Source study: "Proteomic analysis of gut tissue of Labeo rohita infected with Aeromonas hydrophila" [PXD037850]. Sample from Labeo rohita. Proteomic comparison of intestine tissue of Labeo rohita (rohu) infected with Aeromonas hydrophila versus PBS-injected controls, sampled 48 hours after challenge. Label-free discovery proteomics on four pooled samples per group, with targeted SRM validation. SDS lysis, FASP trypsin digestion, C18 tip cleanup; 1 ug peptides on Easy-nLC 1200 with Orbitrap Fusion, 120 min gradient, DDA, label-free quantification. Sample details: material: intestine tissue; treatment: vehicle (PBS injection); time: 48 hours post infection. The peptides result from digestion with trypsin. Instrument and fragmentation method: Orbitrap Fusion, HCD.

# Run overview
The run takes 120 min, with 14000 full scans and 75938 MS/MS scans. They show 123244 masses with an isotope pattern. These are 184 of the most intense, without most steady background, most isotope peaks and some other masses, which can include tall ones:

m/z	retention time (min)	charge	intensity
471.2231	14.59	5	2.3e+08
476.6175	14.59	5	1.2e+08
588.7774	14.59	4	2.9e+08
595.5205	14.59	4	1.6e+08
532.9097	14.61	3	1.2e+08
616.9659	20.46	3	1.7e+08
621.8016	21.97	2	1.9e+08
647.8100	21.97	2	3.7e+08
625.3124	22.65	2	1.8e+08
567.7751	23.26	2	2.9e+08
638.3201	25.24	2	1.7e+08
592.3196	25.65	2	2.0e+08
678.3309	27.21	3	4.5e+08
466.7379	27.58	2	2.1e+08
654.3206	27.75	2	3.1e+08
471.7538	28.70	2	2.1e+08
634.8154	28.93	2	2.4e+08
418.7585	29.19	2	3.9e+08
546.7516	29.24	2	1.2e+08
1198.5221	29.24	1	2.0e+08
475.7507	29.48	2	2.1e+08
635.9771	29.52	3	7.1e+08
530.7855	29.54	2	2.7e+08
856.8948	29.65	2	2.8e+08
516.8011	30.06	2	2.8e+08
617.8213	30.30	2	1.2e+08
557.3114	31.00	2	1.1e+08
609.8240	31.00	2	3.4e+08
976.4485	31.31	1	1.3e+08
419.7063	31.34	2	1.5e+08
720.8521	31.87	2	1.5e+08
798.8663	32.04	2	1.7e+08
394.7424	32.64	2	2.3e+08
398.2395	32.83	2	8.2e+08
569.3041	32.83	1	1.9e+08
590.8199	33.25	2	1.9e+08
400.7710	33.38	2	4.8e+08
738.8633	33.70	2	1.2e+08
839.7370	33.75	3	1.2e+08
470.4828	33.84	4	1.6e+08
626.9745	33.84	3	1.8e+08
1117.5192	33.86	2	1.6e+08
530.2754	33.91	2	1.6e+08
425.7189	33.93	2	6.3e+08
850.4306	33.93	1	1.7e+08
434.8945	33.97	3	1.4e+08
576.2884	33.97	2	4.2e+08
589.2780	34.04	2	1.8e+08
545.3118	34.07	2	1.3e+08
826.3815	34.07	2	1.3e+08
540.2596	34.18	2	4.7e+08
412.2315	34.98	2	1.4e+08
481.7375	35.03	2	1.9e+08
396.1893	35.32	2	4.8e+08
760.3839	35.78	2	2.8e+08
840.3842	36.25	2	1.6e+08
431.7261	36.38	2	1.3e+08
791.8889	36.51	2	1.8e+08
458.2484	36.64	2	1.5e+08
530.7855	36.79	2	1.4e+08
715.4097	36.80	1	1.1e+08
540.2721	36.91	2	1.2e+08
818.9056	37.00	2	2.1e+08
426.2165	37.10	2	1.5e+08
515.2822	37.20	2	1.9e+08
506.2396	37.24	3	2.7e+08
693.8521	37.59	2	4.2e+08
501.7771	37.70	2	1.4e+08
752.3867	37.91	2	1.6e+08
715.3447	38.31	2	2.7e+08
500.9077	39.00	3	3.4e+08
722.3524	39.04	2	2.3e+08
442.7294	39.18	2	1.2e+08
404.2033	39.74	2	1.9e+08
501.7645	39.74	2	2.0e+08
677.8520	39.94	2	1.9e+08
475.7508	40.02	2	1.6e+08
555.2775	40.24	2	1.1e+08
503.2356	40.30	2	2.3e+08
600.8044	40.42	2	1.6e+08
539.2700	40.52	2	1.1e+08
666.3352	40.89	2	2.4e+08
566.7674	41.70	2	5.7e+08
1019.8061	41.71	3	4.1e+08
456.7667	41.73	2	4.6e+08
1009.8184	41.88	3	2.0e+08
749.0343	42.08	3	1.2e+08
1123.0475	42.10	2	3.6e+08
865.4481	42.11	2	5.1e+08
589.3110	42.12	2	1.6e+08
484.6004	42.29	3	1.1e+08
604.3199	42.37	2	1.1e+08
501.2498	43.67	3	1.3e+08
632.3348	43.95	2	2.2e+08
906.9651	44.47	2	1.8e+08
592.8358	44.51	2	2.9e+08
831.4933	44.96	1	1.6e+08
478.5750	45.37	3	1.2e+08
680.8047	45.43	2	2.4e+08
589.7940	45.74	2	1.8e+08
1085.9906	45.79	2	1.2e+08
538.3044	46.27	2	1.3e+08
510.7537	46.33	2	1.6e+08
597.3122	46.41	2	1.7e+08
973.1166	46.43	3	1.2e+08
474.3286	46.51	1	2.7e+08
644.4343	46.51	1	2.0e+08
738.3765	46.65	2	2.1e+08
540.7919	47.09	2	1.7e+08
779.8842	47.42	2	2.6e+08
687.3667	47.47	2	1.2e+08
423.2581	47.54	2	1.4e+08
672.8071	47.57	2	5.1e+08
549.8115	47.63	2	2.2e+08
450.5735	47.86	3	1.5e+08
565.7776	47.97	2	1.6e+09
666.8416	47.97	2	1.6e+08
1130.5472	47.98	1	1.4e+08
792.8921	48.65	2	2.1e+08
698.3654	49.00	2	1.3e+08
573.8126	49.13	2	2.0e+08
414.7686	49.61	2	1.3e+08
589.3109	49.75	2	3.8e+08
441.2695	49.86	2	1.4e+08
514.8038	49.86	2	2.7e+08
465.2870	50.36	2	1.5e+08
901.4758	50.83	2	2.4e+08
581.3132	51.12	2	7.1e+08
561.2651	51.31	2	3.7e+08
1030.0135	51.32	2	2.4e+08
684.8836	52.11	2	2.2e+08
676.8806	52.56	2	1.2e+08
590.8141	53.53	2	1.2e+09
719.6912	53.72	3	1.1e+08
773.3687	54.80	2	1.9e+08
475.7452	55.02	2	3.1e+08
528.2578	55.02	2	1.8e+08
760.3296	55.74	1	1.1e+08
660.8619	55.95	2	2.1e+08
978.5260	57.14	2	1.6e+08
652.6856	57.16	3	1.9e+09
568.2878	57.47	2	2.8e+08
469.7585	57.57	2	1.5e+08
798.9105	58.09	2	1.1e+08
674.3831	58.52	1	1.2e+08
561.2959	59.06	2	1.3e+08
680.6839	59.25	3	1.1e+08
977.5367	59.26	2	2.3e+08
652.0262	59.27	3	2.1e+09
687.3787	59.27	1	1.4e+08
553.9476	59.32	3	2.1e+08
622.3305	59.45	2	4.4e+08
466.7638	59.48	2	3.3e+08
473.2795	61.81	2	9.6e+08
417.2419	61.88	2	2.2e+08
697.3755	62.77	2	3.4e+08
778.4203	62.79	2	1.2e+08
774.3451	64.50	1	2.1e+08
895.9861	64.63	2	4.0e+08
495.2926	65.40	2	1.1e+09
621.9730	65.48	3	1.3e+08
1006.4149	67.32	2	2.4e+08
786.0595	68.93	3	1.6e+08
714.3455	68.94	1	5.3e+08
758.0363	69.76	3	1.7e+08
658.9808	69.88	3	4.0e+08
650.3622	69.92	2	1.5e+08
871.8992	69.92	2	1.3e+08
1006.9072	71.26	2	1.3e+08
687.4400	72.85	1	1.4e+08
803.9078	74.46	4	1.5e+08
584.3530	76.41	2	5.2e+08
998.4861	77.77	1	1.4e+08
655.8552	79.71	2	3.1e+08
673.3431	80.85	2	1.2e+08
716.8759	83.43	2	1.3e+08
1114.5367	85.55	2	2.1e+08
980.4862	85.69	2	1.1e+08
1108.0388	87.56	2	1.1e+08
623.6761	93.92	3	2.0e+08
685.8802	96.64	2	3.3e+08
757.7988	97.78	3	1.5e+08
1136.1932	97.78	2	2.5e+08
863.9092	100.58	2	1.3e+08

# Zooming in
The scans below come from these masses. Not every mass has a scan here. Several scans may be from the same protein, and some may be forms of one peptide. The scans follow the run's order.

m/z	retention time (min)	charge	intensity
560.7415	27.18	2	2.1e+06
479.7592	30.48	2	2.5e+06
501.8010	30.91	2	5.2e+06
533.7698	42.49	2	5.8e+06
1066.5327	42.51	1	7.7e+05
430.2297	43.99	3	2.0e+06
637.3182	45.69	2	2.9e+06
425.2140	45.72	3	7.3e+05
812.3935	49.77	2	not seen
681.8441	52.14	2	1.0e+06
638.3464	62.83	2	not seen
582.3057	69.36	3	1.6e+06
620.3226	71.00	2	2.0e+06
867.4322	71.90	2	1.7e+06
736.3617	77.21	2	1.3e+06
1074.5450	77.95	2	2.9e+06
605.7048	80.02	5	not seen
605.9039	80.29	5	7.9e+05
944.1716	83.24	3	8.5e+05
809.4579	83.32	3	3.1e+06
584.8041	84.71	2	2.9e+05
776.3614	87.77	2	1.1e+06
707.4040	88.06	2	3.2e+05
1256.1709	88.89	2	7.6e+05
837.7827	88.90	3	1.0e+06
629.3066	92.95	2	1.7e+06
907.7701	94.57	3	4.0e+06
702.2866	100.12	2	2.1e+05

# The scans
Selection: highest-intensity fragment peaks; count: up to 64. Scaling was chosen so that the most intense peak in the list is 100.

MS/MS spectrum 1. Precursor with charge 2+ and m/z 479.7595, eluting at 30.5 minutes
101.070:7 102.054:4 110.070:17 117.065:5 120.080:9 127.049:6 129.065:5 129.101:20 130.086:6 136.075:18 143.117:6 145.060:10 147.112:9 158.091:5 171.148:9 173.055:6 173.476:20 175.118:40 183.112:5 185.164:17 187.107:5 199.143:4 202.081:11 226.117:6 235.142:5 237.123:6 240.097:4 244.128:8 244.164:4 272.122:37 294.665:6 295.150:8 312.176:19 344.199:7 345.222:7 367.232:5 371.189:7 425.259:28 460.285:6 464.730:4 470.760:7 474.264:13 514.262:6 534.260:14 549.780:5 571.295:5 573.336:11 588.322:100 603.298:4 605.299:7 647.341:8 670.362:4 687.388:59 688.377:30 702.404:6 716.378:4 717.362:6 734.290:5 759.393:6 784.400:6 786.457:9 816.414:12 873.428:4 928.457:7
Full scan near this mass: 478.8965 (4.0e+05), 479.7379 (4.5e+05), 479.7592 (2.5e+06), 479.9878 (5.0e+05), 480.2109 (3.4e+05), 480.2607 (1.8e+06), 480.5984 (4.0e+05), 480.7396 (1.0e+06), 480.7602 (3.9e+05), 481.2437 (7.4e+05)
Best match: GDVVYIHR
How sure: very strong, 99%
Source protein: Vinexin-like isoform X1 (ROHU_025219, A0A498MGG0)
Peaks accounted for: 110.070: imm(H), 136.075: imm(Y), 145.060: a2, 158.091: y1-NH3, 171.148: int VV-CO, 173.055: b2, 175.118: y1, 199.143: int VV, 244.128: a3, 272.122: b3, 294.665: y4++, 295.150: y2-NH3, 312.176: y2, 344.199: y5++, 371.189: b4, 425.259: y3, 571.295: y4-NH3, 588.322: y4, 647.341: b6, 670.362: y5-NH3, 687.388: y5, 784.400: b7, 786.457: y6

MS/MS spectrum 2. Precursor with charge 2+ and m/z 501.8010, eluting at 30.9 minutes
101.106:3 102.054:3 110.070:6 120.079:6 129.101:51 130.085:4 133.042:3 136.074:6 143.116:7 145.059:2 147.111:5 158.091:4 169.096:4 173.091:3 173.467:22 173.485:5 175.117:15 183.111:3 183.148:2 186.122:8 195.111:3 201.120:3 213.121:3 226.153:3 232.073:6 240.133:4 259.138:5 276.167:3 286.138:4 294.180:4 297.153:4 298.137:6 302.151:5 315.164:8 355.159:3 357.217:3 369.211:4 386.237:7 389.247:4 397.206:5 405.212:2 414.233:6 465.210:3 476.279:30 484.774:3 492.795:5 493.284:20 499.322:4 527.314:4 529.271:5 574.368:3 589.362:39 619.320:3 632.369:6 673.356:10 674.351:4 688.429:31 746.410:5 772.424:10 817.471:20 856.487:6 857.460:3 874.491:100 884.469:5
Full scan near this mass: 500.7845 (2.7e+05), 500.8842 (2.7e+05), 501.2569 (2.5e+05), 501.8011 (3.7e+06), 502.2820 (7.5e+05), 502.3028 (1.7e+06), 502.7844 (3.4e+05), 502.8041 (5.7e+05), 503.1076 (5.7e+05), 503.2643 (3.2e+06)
Best match: KGEVISITR
How sure: very strong, 99%
Source protein: Vinexin-like isoform X1 (ROHU_025219, A0A498MGG0)
Peaks accounted for: 101.106: a1, 102.054: imm(E), 158.091: y1-NH3, 169.096: b2-NH3, 175.117: y1, 183.111: int IS-H2O, 186.122: b2, 201.120: int IS, 259.138: y2-NH3, 276.167: y2, 286.138: int GEV, 297.153: b3-H2O, 298.137: b3-NH3, 315.164: b3, 386.237: a4, 389.247: y3, 397.206: b4-NH3, 414.233: b4, 476.279: y4, 492.795: parent-H2O++, 493.284: parent-NH3++, 499.322: a5, 527.314: b5, 589.362: y5, 688.429: y6, 817.471: y7, 856.487: y8-H2O, 857.460: y8-NH3, 874.491: y8

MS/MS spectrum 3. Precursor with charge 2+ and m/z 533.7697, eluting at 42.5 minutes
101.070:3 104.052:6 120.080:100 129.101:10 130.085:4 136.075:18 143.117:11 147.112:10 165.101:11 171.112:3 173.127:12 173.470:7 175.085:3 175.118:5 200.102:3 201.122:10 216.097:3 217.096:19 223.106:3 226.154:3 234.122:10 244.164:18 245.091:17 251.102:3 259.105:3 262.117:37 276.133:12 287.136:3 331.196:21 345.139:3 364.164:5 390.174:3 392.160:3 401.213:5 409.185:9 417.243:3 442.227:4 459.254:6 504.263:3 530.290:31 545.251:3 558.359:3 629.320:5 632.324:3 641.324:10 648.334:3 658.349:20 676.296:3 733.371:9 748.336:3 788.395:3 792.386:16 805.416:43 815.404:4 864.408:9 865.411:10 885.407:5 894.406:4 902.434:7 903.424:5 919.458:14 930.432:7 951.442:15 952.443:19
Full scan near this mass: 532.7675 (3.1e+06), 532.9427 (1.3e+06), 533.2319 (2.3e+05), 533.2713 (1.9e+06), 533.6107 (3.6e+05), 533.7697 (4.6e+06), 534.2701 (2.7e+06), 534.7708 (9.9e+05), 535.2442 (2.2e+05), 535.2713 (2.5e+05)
Best match: FNFQAQSPK
How sure: very strong, 99%
Source protein: Vinexin-like isoform X1 (ROHU_025219, A0A498MGG0)
Peaks accounted for: 101.070: imm(Q), 120.080: imm(F), 129.101: y1-H2O, 130.085: y1-NH3, 147.112: y1, 200.102: int QA, 216.097: int QS, 226.154: y2-H2O, 234.122: a2, 244.164: y2, 245.091: b2-NH3, 262.117: b2, 276.133: int FQ, 287.136: int AQS, 331.196: y3, 390.174: int NFQ, 392.160: b3-NH3, 409.185: b3, 442.227: y4-NH3, 459.254: y4, 530.290: y5, 641.324: y6-NH3, 658.349: y6, 788.395: y7-NH3, 805.416: y7, 902.434: y8-NH3, 919.458: y8
Apparently also in the isolation window: ISMTQDLEK/2 at m/z 532.77, with 201.122: b2, 504.263: y4, 632.324: y5, 676.296: b6, 733.371: y6, 864.408: y7, 951.442: y8

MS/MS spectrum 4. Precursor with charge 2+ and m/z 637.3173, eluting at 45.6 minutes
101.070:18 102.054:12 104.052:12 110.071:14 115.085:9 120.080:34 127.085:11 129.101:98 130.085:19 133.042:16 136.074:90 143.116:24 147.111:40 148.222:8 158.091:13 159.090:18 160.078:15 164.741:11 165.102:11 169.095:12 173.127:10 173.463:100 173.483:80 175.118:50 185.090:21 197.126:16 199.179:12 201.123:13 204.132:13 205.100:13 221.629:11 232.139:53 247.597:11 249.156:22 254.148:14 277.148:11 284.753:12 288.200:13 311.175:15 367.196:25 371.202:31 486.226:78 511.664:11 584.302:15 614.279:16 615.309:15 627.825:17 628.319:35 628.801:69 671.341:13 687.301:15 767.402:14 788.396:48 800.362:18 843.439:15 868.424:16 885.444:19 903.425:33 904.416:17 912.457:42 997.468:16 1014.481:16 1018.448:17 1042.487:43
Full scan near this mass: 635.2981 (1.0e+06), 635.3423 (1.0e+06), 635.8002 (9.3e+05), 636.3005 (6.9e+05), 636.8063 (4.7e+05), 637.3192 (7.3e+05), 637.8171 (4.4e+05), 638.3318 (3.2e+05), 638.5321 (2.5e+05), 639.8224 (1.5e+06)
Best match: RVDDQWLEGR
How sure: very strong, 99%
Source protein: Vinexin-like isoform X1 (ROHU_025219, A0A498MGG0)
Peaks accounted for: 101.070: imm(Q), 102.054: imm(E), 158.091: y1-NH3, 159.090: imm(W), 175.118: y1, 232.139: y2, 371.202: b3, 486.226: b4, 614.279: b5, 628.801: parent-NH3++, 788.396: y6, 800.362: b6, 903.425: y7, 1018.448: y8, 1042.487: b8

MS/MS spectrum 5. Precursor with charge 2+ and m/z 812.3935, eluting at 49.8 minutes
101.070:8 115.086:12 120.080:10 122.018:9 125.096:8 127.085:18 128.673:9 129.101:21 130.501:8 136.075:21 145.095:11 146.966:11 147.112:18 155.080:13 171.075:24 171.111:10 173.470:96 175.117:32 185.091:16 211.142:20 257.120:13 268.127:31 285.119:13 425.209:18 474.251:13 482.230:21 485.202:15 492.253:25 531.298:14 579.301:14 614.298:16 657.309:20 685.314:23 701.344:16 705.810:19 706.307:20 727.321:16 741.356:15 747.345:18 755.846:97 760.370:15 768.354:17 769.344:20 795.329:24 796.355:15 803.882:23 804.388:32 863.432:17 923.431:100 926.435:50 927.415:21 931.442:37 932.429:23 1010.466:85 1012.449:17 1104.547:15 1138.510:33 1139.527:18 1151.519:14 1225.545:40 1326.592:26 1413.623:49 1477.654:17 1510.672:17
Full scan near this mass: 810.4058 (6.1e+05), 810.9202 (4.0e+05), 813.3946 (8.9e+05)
Best match: IPSTSQSPVNMGYSR
How sure: very strong, 99%
Source protein: Vinexin-like isoform X1 (ROHU_025219, A0A498MGG0)
Peaks accounted for: 101.070: imm(Q), 136.075: imm(Y), 175.117: y1, 185.091: int PS, 211.142: b2, 425.209: y3, 482.230: y4, 614.298: b6, 701.344: b7, 727.321: y6, 747.345: y14-NH3++, 755.846: y14++, 803.882: parent-NH3++, 804.388: parent-NH3++ iso1, 923.431: y8, 1010.466: y9, 1138.510: y10, 1225.545: y11, 1326.592: y12, 1413.623: y13, 1510.672: y14

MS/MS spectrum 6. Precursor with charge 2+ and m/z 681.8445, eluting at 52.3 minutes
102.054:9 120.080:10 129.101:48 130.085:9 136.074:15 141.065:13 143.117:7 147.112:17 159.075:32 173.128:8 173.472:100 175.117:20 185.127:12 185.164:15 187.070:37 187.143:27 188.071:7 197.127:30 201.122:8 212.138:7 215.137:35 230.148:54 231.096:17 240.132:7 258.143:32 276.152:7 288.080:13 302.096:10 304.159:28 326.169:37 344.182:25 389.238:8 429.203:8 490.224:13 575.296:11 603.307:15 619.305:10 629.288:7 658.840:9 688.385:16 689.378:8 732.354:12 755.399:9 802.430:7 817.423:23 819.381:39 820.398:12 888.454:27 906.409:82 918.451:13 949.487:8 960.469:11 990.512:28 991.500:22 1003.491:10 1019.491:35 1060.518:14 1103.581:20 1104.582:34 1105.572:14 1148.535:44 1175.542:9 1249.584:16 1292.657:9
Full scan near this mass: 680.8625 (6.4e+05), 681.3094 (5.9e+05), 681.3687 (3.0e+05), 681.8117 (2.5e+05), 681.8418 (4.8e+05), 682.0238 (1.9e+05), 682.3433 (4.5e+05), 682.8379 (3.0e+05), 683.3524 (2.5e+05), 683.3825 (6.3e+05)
Best match: ITELSSELADER
How sure: very strong, 99%
Source protein: Unconventional myosin-XVIIIa (H4Q32_013131, A0ABQ8M040)
Peaks accounted for: 102.054: imm(E), 175.117: y1, 187.143: a2, 197.127: b2-H2O, 215.137: b2, 304.159: y2, 326.169: b3-H2O, 344.182: b3, 490.224: y4, 603.307: y5, 732.354: y6, 819.381: y7, 906.409: y8, 1019.491: y9, 1148.535: y10, 1249.584: y11
Apparently also in the isolation window: GEDGDAEIDALEK/2 at m/z 681.31, with 147.112: y1, 187.070: b2, 276.152: y2, 302.096: b3, 389.238: y3, 575.296: y5, 688.385: y6, 817.423: y7, 1003.491: y9, 1175.542: y11

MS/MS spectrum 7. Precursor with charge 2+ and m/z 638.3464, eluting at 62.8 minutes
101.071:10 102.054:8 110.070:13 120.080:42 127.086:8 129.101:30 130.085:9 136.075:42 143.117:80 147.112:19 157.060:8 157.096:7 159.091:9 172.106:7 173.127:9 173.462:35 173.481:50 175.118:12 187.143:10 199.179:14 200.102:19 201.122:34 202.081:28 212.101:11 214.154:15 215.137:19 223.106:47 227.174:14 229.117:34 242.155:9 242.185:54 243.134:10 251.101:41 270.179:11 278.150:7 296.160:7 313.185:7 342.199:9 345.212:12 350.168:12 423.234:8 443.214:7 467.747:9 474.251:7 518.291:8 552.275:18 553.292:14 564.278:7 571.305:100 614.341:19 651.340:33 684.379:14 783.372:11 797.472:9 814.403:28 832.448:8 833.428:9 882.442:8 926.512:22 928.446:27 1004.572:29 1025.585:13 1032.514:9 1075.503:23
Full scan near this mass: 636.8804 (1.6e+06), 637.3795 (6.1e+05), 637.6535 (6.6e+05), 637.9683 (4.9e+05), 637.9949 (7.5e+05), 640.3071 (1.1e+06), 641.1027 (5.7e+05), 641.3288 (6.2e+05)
Best match: SYVEIIPPTEK
How sure: moderate, 70%
Could also be: SYVELLPPTEK (very weak, 30%)
These differ only by I and L, which have the same mass.
Source protein: Vinexin-like isoform X1 (ROHU_025219, A0A498MGG0)
Peaks accounted for under the best match: 102.054: imm(E), 129.101: y1-H2O, 130.085: y1-NH3, 136.075: imm(Y), 147.112: y1, 223.106: a2, 251.101: b2, 278.150: int PPT-H2O, 296.160: int PPT, 342.199: int VEI, 350.168: b3, 474.251: y4, 553.292: y5-H2O, 571.305: y5, 797.472: y7, 926.512: y8, 1025.585: y9
Apparently also in the isolation window: SNFNYVEFTR/2 at m/z 638.80, with 175.118: y1, 202.081: b2, 423.234: y3, 552.275: y4, 651.340: y5, 814.403: y6, 928.446: y7

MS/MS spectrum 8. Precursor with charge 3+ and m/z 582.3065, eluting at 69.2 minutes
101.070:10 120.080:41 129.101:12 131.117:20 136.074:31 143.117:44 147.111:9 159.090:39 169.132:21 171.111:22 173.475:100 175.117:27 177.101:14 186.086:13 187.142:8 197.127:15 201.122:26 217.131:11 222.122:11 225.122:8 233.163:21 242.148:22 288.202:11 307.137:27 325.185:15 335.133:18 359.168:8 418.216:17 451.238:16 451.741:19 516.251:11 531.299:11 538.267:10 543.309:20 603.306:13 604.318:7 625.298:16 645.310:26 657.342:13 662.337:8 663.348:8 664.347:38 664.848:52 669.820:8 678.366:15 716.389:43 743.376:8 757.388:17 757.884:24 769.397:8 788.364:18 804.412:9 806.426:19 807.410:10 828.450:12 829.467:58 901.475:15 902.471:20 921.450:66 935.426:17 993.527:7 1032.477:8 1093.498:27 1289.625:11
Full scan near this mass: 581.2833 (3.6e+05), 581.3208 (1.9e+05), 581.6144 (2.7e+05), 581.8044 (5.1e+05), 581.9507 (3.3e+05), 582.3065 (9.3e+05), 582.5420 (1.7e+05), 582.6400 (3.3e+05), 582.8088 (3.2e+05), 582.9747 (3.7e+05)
Best match: GLATIPVSAFYSPEHR
How sure: very strong, 99%
Source protein: Kynurenine--oxoglutarate transaminase 1 (H4Q32_002886, A0ABQ8MP90)
Peaks accounted for: 120.080: imm(F), 136.074: imm(Y), 143.117: a2, 171.111: b2, 175.117: y1, 242.148: b3, 325.185: b4-H2O, 538.267: y4, 625.298: y5, 645.310: y11++, 743.376: y13-H2O++, 788.364: y6, 935.426: y7, 1093.498: y9, 1289.625: y11

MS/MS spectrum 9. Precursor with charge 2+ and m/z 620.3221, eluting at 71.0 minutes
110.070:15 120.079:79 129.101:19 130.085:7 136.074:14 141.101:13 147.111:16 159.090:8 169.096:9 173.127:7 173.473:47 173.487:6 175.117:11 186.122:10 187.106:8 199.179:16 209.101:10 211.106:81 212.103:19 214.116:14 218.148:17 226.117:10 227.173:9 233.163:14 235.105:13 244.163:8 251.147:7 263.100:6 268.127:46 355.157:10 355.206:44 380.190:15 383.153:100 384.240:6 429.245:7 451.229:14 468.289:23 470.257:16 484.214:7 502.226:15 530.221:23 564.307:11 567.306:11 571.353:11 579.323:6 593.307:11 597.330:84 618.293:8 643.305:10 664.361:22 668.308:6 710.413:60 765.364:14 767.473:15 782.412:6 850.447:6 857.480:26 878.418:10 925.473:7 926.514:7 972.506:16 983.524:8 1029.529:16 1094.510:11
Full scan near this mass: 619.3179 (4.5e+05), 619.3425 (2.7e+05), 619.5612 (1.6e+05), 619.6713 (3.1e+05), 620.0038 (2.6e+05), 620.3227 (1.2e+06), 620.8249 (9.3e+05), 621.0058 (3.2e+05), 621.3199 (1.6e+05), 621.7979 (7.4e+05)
Best match: IN(-17.03)GDFIEIHAK
How sure: moderate, 75%
Source protein: Alpha-crystallin B chain (H4Q32_002421, A0ABQ8MPU8), if the peptide is right
Peaks accounted for: 110.070: imm(H), 120.079: imm(F), 129.101: y1-H2O, 130.085: y1-NH3, 147.111: y1, 209.101: int HA, 211.106: b2, 218.148: y2, 235.105: int DF-CO, 251.147: int IH, 263.100: int DF, 268.127: b3, 355.157: a4, 355.206: y3, 380.190: int EIH, 383.153: b4, 429.245: y7++, 451.229: int EIHA, 468.289: y4, 502.226: a5, 530.221: b5, 579.323: y5-H2O, 597.330: y5, 643.305: b6, 710.413: y6, 857.480: y7, 972.506: y8, 1029.529: y9

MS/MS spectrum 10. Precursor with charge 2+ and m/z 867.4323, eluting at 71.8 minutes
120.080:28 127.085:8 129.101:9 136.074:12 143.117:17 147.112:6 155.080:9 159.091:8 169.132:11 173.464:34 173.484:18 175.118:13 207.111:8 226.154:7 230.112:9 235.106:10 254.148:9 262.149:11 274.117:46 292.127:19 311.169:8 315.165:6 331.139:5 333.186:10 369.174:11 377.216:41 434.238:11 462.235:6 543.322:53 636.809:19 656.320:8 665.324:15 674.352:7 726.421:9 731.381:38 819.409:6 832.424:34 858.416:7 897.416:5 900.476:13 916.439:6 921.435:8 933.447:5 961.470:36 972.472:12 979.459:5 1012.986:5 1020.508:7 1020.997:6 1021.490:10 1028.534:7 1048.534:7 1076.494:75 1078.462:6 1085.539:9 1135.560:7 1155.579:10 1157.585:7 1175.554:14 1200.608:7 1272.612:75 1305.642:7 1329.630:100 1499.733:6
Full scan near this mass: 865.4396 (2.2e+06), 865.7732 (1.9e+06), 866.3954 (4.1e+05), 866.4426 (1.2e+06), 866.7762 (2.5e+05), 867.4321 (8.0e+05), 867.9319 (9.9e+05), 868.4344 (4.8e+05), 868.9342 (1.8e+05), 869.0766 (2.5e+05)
Best match: FSGIGPVDETGMPIASR
How sure: very strong, 99%
Source protein: Vinexin-like isoform X1 (ROHU_025219, A0A498MGG0)
Peaks accounted for: 120.080: imm(F), 127.085: int GP-CO, 155.080: int GP, 175.118: y1, 207.111: a2, 235.106: b2, 254.148: int GPV, 262.149: y2, 274.117: b3-H2O, 292.127: b3, 315.165: int SGIG, 333.186: y3, 369.174: int GPVD, 434.238: a5, 462.235: b5, 543.322: y5, 636.809: y12++, 656.320: y13-H2O++, 665.324: y13++, 674.352: y6, 731.381: y7, 832.424: y8, 858.416: parent-H2O++, 961.470: y9, 1076.494: y10, 1175.554: y11, 1272.612: y12, 1329.630: y13, 1499.733: y15

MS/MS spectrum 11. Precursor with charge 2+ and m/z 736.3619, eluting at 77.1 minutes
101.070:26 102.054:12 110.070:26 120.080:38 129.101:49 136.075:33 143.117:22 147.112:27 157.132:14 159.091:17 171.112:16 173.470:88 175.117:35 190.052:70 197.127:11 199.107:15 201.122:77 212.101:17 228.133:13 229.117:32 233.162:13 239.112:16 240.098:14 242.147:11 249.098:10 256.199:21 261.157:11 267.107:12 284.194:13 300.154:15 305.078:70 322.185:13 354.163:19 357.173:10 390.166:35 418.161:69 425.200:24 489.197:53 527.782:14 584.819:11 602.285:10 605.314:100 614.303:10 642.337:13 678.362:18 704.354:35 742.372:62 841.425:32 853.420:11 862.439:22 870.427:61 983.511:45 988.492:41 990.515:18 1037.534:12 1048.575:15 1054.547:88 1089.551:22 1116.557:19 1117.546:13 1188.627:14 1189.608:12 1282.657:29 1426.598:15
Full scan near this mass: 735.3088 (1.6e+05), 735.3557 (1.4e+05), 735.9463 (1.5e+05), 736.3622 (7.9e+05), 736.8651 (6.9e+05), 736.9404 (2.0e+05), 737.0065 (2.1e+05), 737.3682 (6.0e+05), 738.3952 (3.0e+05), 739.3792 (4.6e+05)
Best match: (+42.01)-M(+15.99)DIAIQHPWFR
How sure: very strong, 99%
Source protein: Alpha-crystallin B chain (H4Q32_002421, A0ABQ8MPU8)
Peaks accounted for: 101.070: imm(Q), 110.070: imm(H), 120.080: imm(F), 159.091: imm(W), 175.117: y1, 190.052: b1, 201.122: int DI-CO, 229.117: int DI, 242.147: int IQ, 300.154: int DIA, 305.078: b2, 322.185: y2, 354.163: b3-CH4SO, 390.166: a3, 418.161: b3, 425.200: b7-H2O++, 489.197: b4, 527.782: y8++, 602.285: b5, 605.314: y4, 704.354: parent-CH4SO++, 742.372: y5, 870.427: y6, 983.511: y7, 1054.547: y8, 1282.657: y10

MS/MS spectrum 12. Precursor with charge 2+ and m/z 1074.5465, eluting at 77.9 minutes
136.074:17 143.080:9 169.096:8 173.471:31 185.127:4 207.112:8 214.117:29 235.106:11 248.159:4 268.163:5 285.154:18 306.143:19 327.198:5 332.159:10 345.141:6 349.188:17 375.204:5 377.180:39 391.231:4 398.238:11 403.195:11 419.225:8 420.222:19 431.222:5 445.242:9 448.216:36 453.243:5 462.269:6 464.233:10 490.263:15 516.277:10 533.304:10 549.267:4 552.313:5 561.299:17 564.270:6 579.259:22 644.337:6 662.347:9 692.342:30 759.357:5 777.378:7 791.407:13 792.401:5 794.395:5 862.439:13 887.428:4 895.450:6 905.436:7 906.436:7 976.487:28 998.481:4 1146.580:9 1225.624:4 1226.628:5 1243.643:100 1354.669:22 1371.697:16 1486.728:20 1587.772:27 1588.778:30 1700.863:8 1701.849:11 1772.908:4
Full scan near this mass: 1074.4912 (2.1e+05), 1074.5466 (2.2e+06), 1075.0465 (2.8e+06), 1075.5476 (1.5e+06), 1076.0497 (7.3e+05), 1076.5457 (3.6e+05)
Best match: AAAYALTDQPAVNAVIDDTTK
How sure: very strong, 99%
Source protein: Dihydrolipoamide acetyltransferase component of pyruvate dehydrogenase complex (H4Q32_011567, A0ABQ8LYT8)
Peaks accounted for: 136.074: imm(Y), 143.080: b2, 169.096: int PA, 185.127: int AL, 207.112: int AY-CO, 214.117: b3, 235.106: int AY, 248.159: y2, 268.163: int PAV, 285.154: int AVN, 306.143: int AAY, 345.141: int TDQ, 349.188: a4, 377.180: b4, 398.238: int NAVI, 419.225: int AYAL, 420.222: a5, 448.216: b5, 453.243: int PAVNA, 464.233: y4, 533.304: a6, 552.313: int PAVNAV, 561.299: b6, 579.259: y5, 644.337: b7-H2O, 662.347: b7, 692.342: y6, 759.357: b8-H2O, 777.378: b8, 791.407: y7, 794.395: y15++, 862.439: y8, 887.428: b9-H2O, 905.436: b9, 906.436: b9 iso1, 976.487: y9, 1225.624: y12-H2O, 1226.628: y12-NH3, 1243.643: y12, 1354.669: y13-NH3, 1371.697: y13, 1486.728: y14, 1587.772: y15, 1588.778: y15 iso1, 1700.863: y16

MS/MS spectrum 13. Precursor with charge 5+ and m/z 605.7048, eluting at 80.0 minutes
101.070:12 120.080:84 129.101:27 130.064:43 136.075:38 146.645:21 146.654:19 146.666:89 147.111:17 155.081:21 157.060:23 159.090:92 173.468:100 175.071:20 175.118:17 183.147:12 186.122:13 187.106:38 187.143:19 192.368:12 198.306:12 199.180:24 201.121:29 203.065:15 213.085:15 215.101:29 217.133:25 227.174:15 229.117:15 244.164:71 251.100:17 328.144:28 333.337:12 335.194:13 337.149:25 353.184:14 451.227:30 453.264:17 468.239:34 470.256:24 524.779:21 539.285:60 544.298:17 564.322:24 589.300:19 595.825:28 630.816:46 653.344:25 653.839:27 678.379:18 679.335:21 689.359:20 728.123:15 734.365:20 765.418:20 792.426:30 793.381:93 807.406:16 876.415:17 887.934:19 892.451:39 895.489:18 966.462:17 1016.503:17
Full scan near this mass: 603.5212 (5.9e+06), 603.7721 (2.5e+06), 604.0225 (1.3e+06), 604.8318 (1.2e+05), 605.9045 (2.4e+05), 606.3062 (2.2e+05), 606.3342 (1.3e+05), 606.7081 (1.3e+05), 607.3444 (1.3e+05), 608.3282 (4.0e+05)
Best match: SDPFTLNPHGALPDWADLGDIGKHPEPK
How sure: strong, 90%
Source protein: Vinexin-like isoform X1 (ROHU_025219, A0A498MGG0)
Peaks accounted for: 120.080: imm(F), 129.101: y1-H2O, 147.111: y1, 159.090: imm(W), 175.071: a2, 187.106: y3++, 203.065: b2, 244.164: y2, 453.264: y8++, 470.256: y4, 539.285: y10++, 589.300: y5-H2O, 595.825: y11++, 653.344: y12++, 792.426: y7, 887.934: y16++

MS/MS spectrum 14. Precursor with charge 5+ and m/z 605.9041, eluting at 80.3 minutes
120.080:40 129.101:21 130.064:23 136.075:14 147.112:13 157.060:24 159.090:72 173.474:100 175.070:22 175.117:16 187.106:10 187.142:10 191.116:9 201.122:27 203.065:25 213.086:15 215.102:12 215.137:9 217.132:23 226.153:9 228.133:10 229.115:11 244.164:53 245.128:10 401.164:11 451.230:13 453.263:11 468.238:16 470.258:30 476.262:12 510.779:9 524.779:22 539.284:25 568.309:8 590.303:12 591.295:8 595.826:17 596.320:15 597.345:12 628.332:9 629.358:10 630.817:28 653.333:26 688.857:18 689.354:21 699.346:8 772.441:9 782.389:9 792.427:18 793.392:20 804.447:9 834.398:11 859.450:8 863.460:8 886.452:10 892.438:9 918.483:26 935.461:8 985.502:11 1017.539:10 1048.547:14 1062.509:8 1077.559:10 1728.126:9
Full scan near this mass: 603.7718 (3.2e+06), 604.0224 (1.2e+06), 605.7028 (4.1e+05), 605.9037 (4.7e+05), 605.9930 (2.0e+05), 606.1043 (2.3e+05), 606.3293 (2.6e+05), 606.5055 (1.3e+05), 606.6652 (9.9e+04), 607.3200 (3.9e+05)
Best match: SDPFTLNPHGALPDWADLGDIGKHPEPK as its M+1 isotope
How sure: strong, 90%
Source protein: Vinexin-like isoform X1 (ROHU_025219, A0A498MGG0)
Peaks accounted for: 120.080: imm(F), 129.101: y1-H2O, 147.112: y1, 159.090: imm(W), 175.070: a2, 187.106: y3++, 203.065: b2, 226.153: y2-H2O, 244.164: y2, 401.164: int DLGD, 453.263: y8++, 470.258: y4, 476.262: int PHGAL, 510.779: y9++, 539.284: y10++, 595.826: y11++, 653.333: y12++, 688.857: y13++, 689.354: y13++ iso1, 792.427: y7, 1077.559: y10

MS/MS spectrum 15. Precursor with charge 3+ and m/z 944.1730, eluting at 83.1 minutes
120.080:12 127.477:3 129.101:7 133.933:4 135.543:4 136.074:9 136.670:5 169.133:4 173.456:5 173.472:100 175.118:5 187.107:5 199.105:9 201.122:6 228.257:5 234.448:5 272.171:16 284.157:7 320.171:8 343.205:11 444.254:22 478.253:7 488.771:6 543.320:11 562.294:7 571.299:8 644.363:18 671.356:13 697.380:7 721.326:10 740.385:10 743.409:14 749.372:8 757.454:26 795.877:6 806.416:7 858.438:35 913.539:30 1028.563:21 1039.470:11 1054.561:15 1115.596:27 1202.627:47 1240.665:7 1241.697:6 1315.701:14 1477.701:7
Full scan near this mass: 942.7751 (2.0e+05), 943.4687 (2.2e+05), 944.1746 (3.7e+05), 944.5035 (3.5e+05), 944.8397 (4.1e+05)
Best match: YRVPAGVDPVSVTSSLSSDGVLTVTAPR
How sure: very strong, 99%
Source protein: Alpha-crystallin B chain (H4Q32_002421, A0ABQ8MPU8)
Peaks accounted for: 136.074: imm(Y), 175.118: y1, 187.107: int VS, 201.122: b3-H2O++, 272.171: y2, 284.157: int PVS, 320.171: b2, 343.205: y3, 444.254: y4, 478.253: b9++, 543.320: y5, 562.294: b11-H2O++, 571.299: b11++, 644.363: y6, 671.356: b13++, 743.409: b7, 749.372: b15-H2O++, 757.454: y7, 806.416: b16-NH3++, 858.438: b8, 913.539: y9, 1028.563: y10, 1054.561: b10, 1115.596: y11, 1202.627: y12, 1240.665: b12, 1315.701: y13

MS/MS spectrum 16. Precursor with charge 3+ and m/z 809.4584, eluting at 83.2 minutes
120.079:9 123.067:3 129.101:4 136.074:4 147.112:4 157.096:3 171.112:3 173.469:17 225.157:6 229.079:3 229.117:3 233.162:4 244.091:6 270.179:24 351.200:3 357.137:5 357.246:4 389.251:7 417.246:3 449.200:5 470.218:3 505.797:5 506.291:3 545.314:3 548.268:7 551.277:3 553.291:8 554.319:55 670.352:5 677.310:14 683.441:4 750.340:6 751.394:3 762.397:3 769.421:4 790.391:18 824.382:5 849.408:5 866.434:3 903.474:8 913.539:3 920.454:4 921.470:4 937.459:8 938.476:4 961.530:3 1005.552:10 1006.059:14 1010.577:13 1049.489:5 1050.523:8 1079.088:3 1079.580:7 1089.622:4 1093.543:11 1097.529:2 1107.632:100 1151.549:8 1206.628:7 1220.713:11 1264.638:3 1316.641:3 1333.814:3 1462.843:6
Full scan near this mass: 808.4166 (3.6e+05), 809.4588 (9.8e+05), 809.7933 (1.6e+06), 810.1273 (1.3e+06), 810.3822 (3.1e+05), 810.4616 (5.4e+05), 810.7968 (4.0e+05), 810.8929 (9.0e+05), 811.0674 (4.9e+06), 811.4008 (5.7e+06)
Best match: VGIFPTSYVEIIPPTEKPTPIK
How sure: very strong, 99%
Source protein: Vinexin-like isoform X1 (ROHU_025219, A0A498MGG0)
Peaks accounted for: 120.079: imm(F), 129.101: a2, 136.074: imm(Y), 147.112: y1, 157.096: b2, 171.112: int GI, 229.117: int VE, 270.179: b3, 357.246: y3, 389.251: a4, 417.246: b4, 449.200: int PTSY, 505.797: y9++, 545.314: y10-H2O++, 548.268: int PTSYV, 553.291: int PPTEK, 554.319: y10++, 677.310: int PTSYVE, 683.441: y6, 1005.552: y18++, 1006.059: y18++ iso1, 1010.577: y9, 1079.088: y19++, 1089.622: y10-H2O, 1093.543: b10, 1107.632: y10, 1206.628: b11, 1220.713: y11, 1462.843: y13

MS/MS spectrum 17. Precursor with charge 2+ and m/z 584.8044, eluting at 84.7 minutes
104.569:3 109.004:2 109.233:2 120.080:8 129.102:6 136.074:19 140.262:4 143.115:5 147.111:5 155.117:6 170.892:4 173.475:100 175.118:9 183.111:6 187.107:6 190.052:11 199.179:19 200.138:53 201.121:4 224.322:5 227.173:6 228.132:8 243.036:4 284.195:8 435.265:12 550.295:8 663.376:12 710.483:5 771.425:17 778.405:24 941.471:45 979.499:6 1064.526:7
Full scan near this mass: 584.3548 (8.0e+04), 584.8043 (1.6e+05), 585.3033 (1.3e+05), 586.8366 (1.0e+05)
Best match: NLYDIDFLR
How sure: very strong, 99%
Source protein: Serine/threonine-protein phosphatase (H4Q32_002584, A0ABQ8MQ92)
Peaks accounted for: 120.080: imm(F), 136.074: imm(Y), 175.118: y1, 200.138: a2, 228.132: b2, 435.265: y3, 550.295: y4, 663.376: y5, 778.405: y6, 941.471: y7

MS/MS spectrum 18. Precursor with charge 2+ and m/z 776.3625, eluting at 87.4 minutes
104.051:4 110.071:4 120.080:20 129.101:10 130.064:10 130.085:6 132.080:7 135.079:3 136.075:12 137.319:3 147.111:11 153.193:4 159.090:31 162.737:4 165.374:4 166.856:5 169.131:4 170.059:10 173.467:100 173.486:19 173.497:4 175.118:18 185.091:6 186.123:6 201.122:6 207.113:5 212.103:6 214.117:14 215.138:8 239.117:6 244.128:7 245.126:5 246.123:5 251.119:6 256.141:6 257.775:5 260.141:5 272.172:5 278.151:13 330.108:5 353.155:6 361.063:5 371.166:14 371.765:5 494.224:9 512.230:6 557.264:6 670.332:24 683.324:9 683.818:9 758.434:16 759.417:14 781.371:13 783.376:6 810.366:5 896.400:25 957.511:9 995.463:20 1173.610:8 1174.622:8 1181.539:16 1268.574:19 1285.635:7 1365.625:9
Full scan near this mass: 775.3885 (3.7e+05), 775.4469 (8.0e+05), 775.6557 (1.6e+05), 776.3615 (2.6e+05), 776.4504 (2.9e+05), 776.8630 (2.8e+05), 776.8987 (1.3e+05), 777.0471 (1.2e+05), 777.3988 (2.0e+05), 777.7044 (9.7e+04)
Best match: WPSWVDSSLSEMK
How sure: very strong, 99%
Source protein: Alpha-crystallin B chain (H4Q32_002421, A0ABQ8MPU8)
Peaks accounted for: 104.051: imm(M), 129.101: y1-H2O, 130.085: y1-NH3, 147.111: y1, 159.090: imm(W), 256.141: a2, 260.141: y2-H2O, 278.151: y2, 353.155: b3-H2O, 371.166: b3, 494.224: y4, 781.371: y7, 896.400: y8, 995.463: y9, 1181.539: y10, 1268.574: y11, 1365.625: y12

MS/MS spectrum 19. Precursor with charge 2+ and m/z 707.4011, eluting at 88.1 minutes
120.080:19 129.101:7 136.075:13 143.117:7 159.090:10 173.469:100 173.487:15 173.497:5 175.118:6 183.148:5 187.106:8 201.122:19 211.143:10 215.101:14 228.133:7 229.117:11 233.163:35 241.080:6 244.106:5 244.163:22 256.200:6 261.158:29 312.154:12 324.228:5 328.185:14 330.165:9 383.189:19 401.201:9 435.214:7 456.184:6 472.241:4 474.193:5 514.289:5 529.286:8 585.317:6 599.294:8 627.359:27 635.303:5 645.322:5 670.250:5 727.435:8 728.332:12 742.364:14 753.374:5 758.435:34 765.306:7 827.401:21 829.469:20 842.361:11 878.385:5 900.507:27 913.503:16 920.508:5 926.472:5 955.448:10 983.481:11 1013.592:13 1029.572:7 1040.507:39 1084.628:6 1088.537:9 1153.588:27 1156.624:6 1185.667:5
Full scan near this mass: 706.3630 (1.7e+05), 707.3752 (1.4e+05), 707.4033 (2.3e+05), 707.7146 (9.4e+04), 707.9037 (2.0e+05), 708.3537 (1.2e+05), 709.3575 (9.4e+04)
Best match: DITALAAPLLSNSK
How sure: very strong, 99%
Source protein: CWF19-like protein 1 (H4Q32_021663, A0ABQ8MRD5)
Peaks accounted for: 129.101: y1-H2O, 201.122: a2, 229.117: b2, 312.154: b3-H2O, 324.228: int PLL, 330.165: b3, 383.189: b4-H2O, 401.201: b4, 435.214: y4, 514.289: b5, 585.317: b6, 758.435: y7, 829.469: y8, 900.507: y9, 1013.592: y10, 1084.628: y11, 1185.667: y12

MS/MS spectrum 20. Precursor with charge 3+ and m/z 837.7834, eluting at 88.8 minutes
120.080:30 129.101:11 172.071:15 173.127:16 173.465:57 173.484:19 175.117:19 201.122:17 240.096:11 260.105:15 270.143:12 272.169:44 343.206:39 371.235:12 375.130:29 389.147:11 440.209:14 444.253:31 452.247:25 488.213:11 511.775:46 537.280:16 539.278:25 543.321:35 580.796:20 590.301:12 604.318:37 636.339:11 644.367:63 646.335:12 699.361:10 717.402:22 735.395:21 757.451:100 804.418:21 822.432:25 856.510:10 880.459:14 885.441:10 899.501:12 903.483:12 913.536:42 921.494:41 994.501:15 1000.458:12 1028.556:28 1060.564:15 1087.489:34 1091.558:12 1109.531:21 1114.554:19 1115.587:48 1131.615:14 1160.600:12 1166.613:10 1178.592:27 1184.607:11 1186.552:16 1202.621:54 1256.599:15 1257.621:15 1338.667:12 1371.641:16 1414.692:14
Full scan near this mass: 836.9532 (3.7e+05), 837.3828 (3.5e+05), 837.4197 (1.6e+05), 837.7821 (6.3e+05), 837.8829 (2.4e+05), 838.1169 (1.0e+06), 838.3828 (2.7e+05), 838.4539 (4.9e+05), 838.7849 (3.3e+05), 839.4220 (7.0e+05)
Against scan 15, this peptide measures about 319.17 Da lighter. Recurring here: scan 15's y4, y5, y6, y7, y9, y10, y11 and y12. Moved by the same mass: that scan's b8 to 539.278 (b6 here), b10 to 735.395 (b8 here), b12 to 921.494 (b10 here).
Best match: VPAGVDPVSVTSSLSSDGVLTVTAPR
How sure: very strong, 98%
Source protein: Alpha-crystallin B chain (H4Q32_002421, A0ABQ8MPU8)
Peaks accounted for: 173.127: int VT-CO, 175.117: y1, 201.122: int VT, 270.143: int TAP, 272.169: y2, 343.206: y3, 440.209: int PAGVD, 444.253: y4, 539.278: b6, 543.321: y5, 636.339: b7, 644.367: y6, 735.395: b8, 757.451: y7, 804.418: b9-H2O, 822.432: b9, 856.510: y8, 880.459: y18-NH3++, 903.483: b10-H2O, 913.536: y9, 921.494: b10, 1028.556: y10, 1091.558: b12-H2O, 1115.587: y11, 1178.592: b13-H2O, 1184.607: y12-H2O, 1202.621: y12
Apparently also in the isolation window: GNMDFDNYIGC(+57.02)LVR/2 at m/z 837.38, with 172.071: b2, 604.318: y5, 717.402: y6, 994.501: y8, 1109.531: y9, 1256.599: y10

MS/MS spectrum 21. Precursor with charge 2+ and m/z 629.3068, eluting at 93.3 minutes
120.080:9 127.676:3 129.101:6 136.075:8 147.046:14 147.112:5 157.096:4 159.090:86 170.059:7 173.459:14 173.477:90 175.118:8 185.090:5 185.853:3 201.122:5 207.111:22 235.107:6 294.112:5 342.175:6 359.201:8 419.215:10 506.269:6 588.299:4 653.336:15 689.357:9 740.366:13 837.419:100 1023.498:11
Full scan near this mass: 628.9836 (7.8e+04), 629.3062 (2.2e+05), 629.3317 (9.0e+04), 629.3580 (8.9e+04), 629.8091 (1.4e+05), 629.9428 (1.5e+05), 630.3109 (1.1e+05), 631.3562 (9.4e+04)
Best match: SFWPSFFPSR
How sure: very strong, 99%
Source protein: Alpha-crystallin B chain (H4Q32_002421, A0ABQ8MPU8)
Peaks accounted for: 120.080: imm(F), 157.096: int PS-CO, 159.090: imm(W), 175.118: y1, 185.090: int PS, 207.111: a2, 235.107: b2, 342.175: y3-NH3, 359.201: y3, 419.215: y7++, 506.269: y4, 653.336: y5, 740.366: y6, 837.419: y7, 1023.498: y8

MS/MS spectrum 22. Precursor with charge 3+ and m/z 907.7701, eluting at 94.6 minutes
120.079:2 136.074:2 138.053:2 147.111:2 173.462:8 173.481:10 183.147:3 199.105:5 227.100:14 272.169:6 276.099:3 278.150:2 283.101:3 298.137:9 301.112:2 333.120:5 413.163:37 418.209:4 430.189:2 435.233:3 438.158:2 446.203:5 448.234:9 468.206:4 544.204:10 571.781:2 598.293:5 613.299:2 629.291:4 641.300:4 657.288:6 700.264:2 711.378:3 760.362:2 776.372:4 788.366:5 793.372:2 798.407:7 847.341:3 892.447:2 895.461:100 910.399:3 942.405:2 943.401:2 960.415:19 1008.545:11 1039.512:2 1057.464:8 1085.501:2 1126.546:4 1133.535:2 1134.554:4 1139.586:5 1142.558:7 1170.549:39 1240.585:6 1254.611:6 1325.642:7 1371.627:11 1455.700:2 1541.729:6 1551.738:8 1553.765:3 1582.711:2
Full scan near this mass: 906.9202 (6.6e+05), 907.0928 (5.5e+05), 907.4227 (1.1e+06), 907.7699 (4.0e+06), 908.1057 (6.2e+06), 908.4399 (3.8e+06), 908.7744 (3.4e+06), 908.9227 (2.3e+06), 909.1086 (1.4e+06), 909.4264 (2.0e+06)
Best match: IFDQHFGDPIPEADMIPSLYYPR
How sure: very strong, 99%
Source protein: Alpha-crystallin B chain (H4Q32_002421, A0ABQ8MPU8)
Peaks accounted for: 120.079: imm(F), 136.074: imm(Y), 199.105: int PE-CO, 227.100: int PE, 272.169: y2, 298.137: int PEA, 413.163: int PEAD, 418.209: y3-NH3, 435.233: y3, 448.234: y7++, 544.204: int PEADM, 598.293: y4, 641.300: b5, 657.288: int PEADMI, 711.378: y5, 776.372: y13++, 788.366: b6, 798.407: y6, 895.461: y7, 942.405: b8-H2O, 943.401: b8-H2O iso1, 960.415: b8, 1008.545: y8, 1057.464: b9, 1139.586: y9, 1142.558: a10, 1170.549: b10, 1254.611: y10, 1325.642: y11, 1551.738: y13, 1582.711: b14

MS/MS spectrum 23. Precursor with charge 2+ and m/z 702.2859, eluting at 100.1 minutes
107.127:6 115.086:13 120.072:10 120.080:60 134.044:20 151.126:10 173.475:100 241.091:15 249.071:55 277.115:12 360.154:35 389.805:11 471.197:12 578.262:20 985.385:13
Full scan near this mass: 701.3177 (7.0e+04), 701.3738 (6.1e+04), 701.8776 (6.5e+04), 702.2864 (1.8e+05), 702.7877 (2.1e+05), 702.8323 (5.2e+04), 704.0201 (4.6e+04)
Best match: SDFEPFDFAVDD
How sure: strong, 85%
Source protein: CWF19-like protein 1 (H4Q32_021663, A0ABQ8MRD5)
Peaks accounted for: 120.080: imm(F), 134.044: y1, 249.071: y2, 360.154: int PFD, 578.262: int PFDFA, 985.385: b8

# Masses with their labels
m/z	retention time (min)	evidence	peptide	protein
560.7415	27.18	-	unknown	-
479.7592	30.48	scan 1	GDVVYIHR	Vinexin-like isoform X1 (A0A498MGG0)
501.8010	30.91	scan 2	KGEVISITR	Vinexin-like isoform X1 (A0A498MGG0)
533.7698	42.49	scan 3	FNFQAQSPK	Vinexin-like isoform X1 (A0A498MGG0)
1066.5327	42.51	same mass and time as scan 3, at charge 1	FNFQAQSPK	Vinexin-like isoform X1 (A0A498MGG0)
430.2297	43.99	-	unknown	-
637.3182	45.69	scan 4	RVDDQWLEGR	Vinexin-like isoform X1 (A0A498MGG0)
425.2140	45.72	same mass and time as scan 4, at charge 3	RVDDQWLEGR	Vinexin-like isoform X1 (A0A498MGG0)
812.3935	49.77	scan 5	IPSTSQSPVNMGYSR	Vinexin-like isoform X1 (A0A498MGG0)
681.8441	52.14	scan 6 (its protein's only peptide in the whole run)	ITELSSELADER	Unconventional myosin-XVIIIa (A0ABQ8M040) (rests on one peptide)
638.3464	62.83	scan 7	SYVEIIPPTEK (I or L uncertain)	Vinexin-like isoform X1 (A0A498MGG0)
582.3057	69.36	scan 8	GLATIPVSAFYSPEHR	Kynurenine--oxoglutarate transaminase 1 (A0ABQ8MP90)
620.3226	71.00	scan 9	IN(-17.03)GDFIEIHAK (uncertain)	Alpha-crystallin B chain (A0ABQ8MPU8), if the peptide is right
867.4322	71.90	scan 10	FSGIGPVDETGMPIASR	Vinexin-like isoform X1 (A0A498MGG0)
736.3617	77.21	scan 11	(+42.01)-M(+15.99)DIAIQHPWFR	Alpha-crystallin B chain (A0ABQ8MPU8)
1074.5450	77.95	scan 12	AAAYALTDQPAVNAVIDDTTK	Dihydrolipoamide acetyltransferase component of pyruvate dehydrogenase complex (A0ABQ8LYT8)
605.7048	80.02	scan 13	SDPFTLNPHGALPDWADLGDIGKHPEPK	Vinexin-like isoform X1 (A0A498MGG0)
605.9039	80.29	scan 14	SDPFTLNPHGALPDWADLGDIGKHPEPK as its M+1 isotope	Vinexin-like isoform X1 (A0A498MGG0)
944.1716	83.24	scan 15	YRVPAGVDPVSVTSSLSSDGVLTVTAPR	Alpha-crystallin B chain (A0ABQ8MPU8)
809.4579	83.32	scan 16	VGIFPTSYVEIIPPTEKPTPIK	Vinexin-like isoform X1 (A0A498MGG0)
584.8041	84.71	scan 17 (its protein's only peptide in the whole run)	NLYDIDFLR	Serine/threonine-protein phosphatase (A0ABQ8MQ92) (rests on one peptide)
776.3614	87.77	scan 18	WPSWVDSSLSEMK	Alpha-crystallin B chain (A0ABQ8MPU8)
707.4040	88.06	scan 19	DITALAAPLLSNSK	CWF19-like protein 1 (A0ABQ8MRD5)
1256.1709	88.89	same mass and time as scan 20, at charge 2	VPAGVDPVSVTSSLSSDGVLTVTAPR	Alpha-crystallin B chain (A0ABQ8MPU8)
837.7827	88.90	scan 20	VPAGVDPVSVTSSLSSDGVLTVTAPR	Alpha-crystallin B chain (A0ABQ8MPU8)
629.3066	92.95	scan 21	SFWPSFFPSR	Alpha-crystallin B chain (A0ABQ8MPU8)
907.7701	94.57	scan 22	IFDQHFGDPIPEADMIPSLYYPR	Alpha-crystallin B chain (A0ABQ8MPU8)
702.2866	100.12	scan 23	SDFEPFDFAVDD	CWF19-like protein 1 (A0ABQ8MRD5)

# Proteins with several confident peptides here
- Scans 1, 2, 3, 4, 5, 7, 10, 13, 14 and 16: 9 peptides of Vinexin-like isoform X1 (ROHU_025219, A0A498MGG0). These scans cover residues 86-102, 150-177, 322-330, 337-344, 359-380, 410-428 and 590-604 of its 661 residues.
- Scans 11, 15, 18, 20, 21 and 22: 6 peptides of Alpha-crystallin B chain (H4Q32_002421, A0ABQ8MPU8). These scans cover residues 1-11, 13-45, 51-63 and 116-143 of its 169 residues. Scan 9 may belong here too.
- Scans 19 and 23: 2 peptides of CWF19-like protein 1 (H4Q32_021663, A0ABQ8MRD5). These scans cover residues 134-147 and 547-558 of its 558 residues.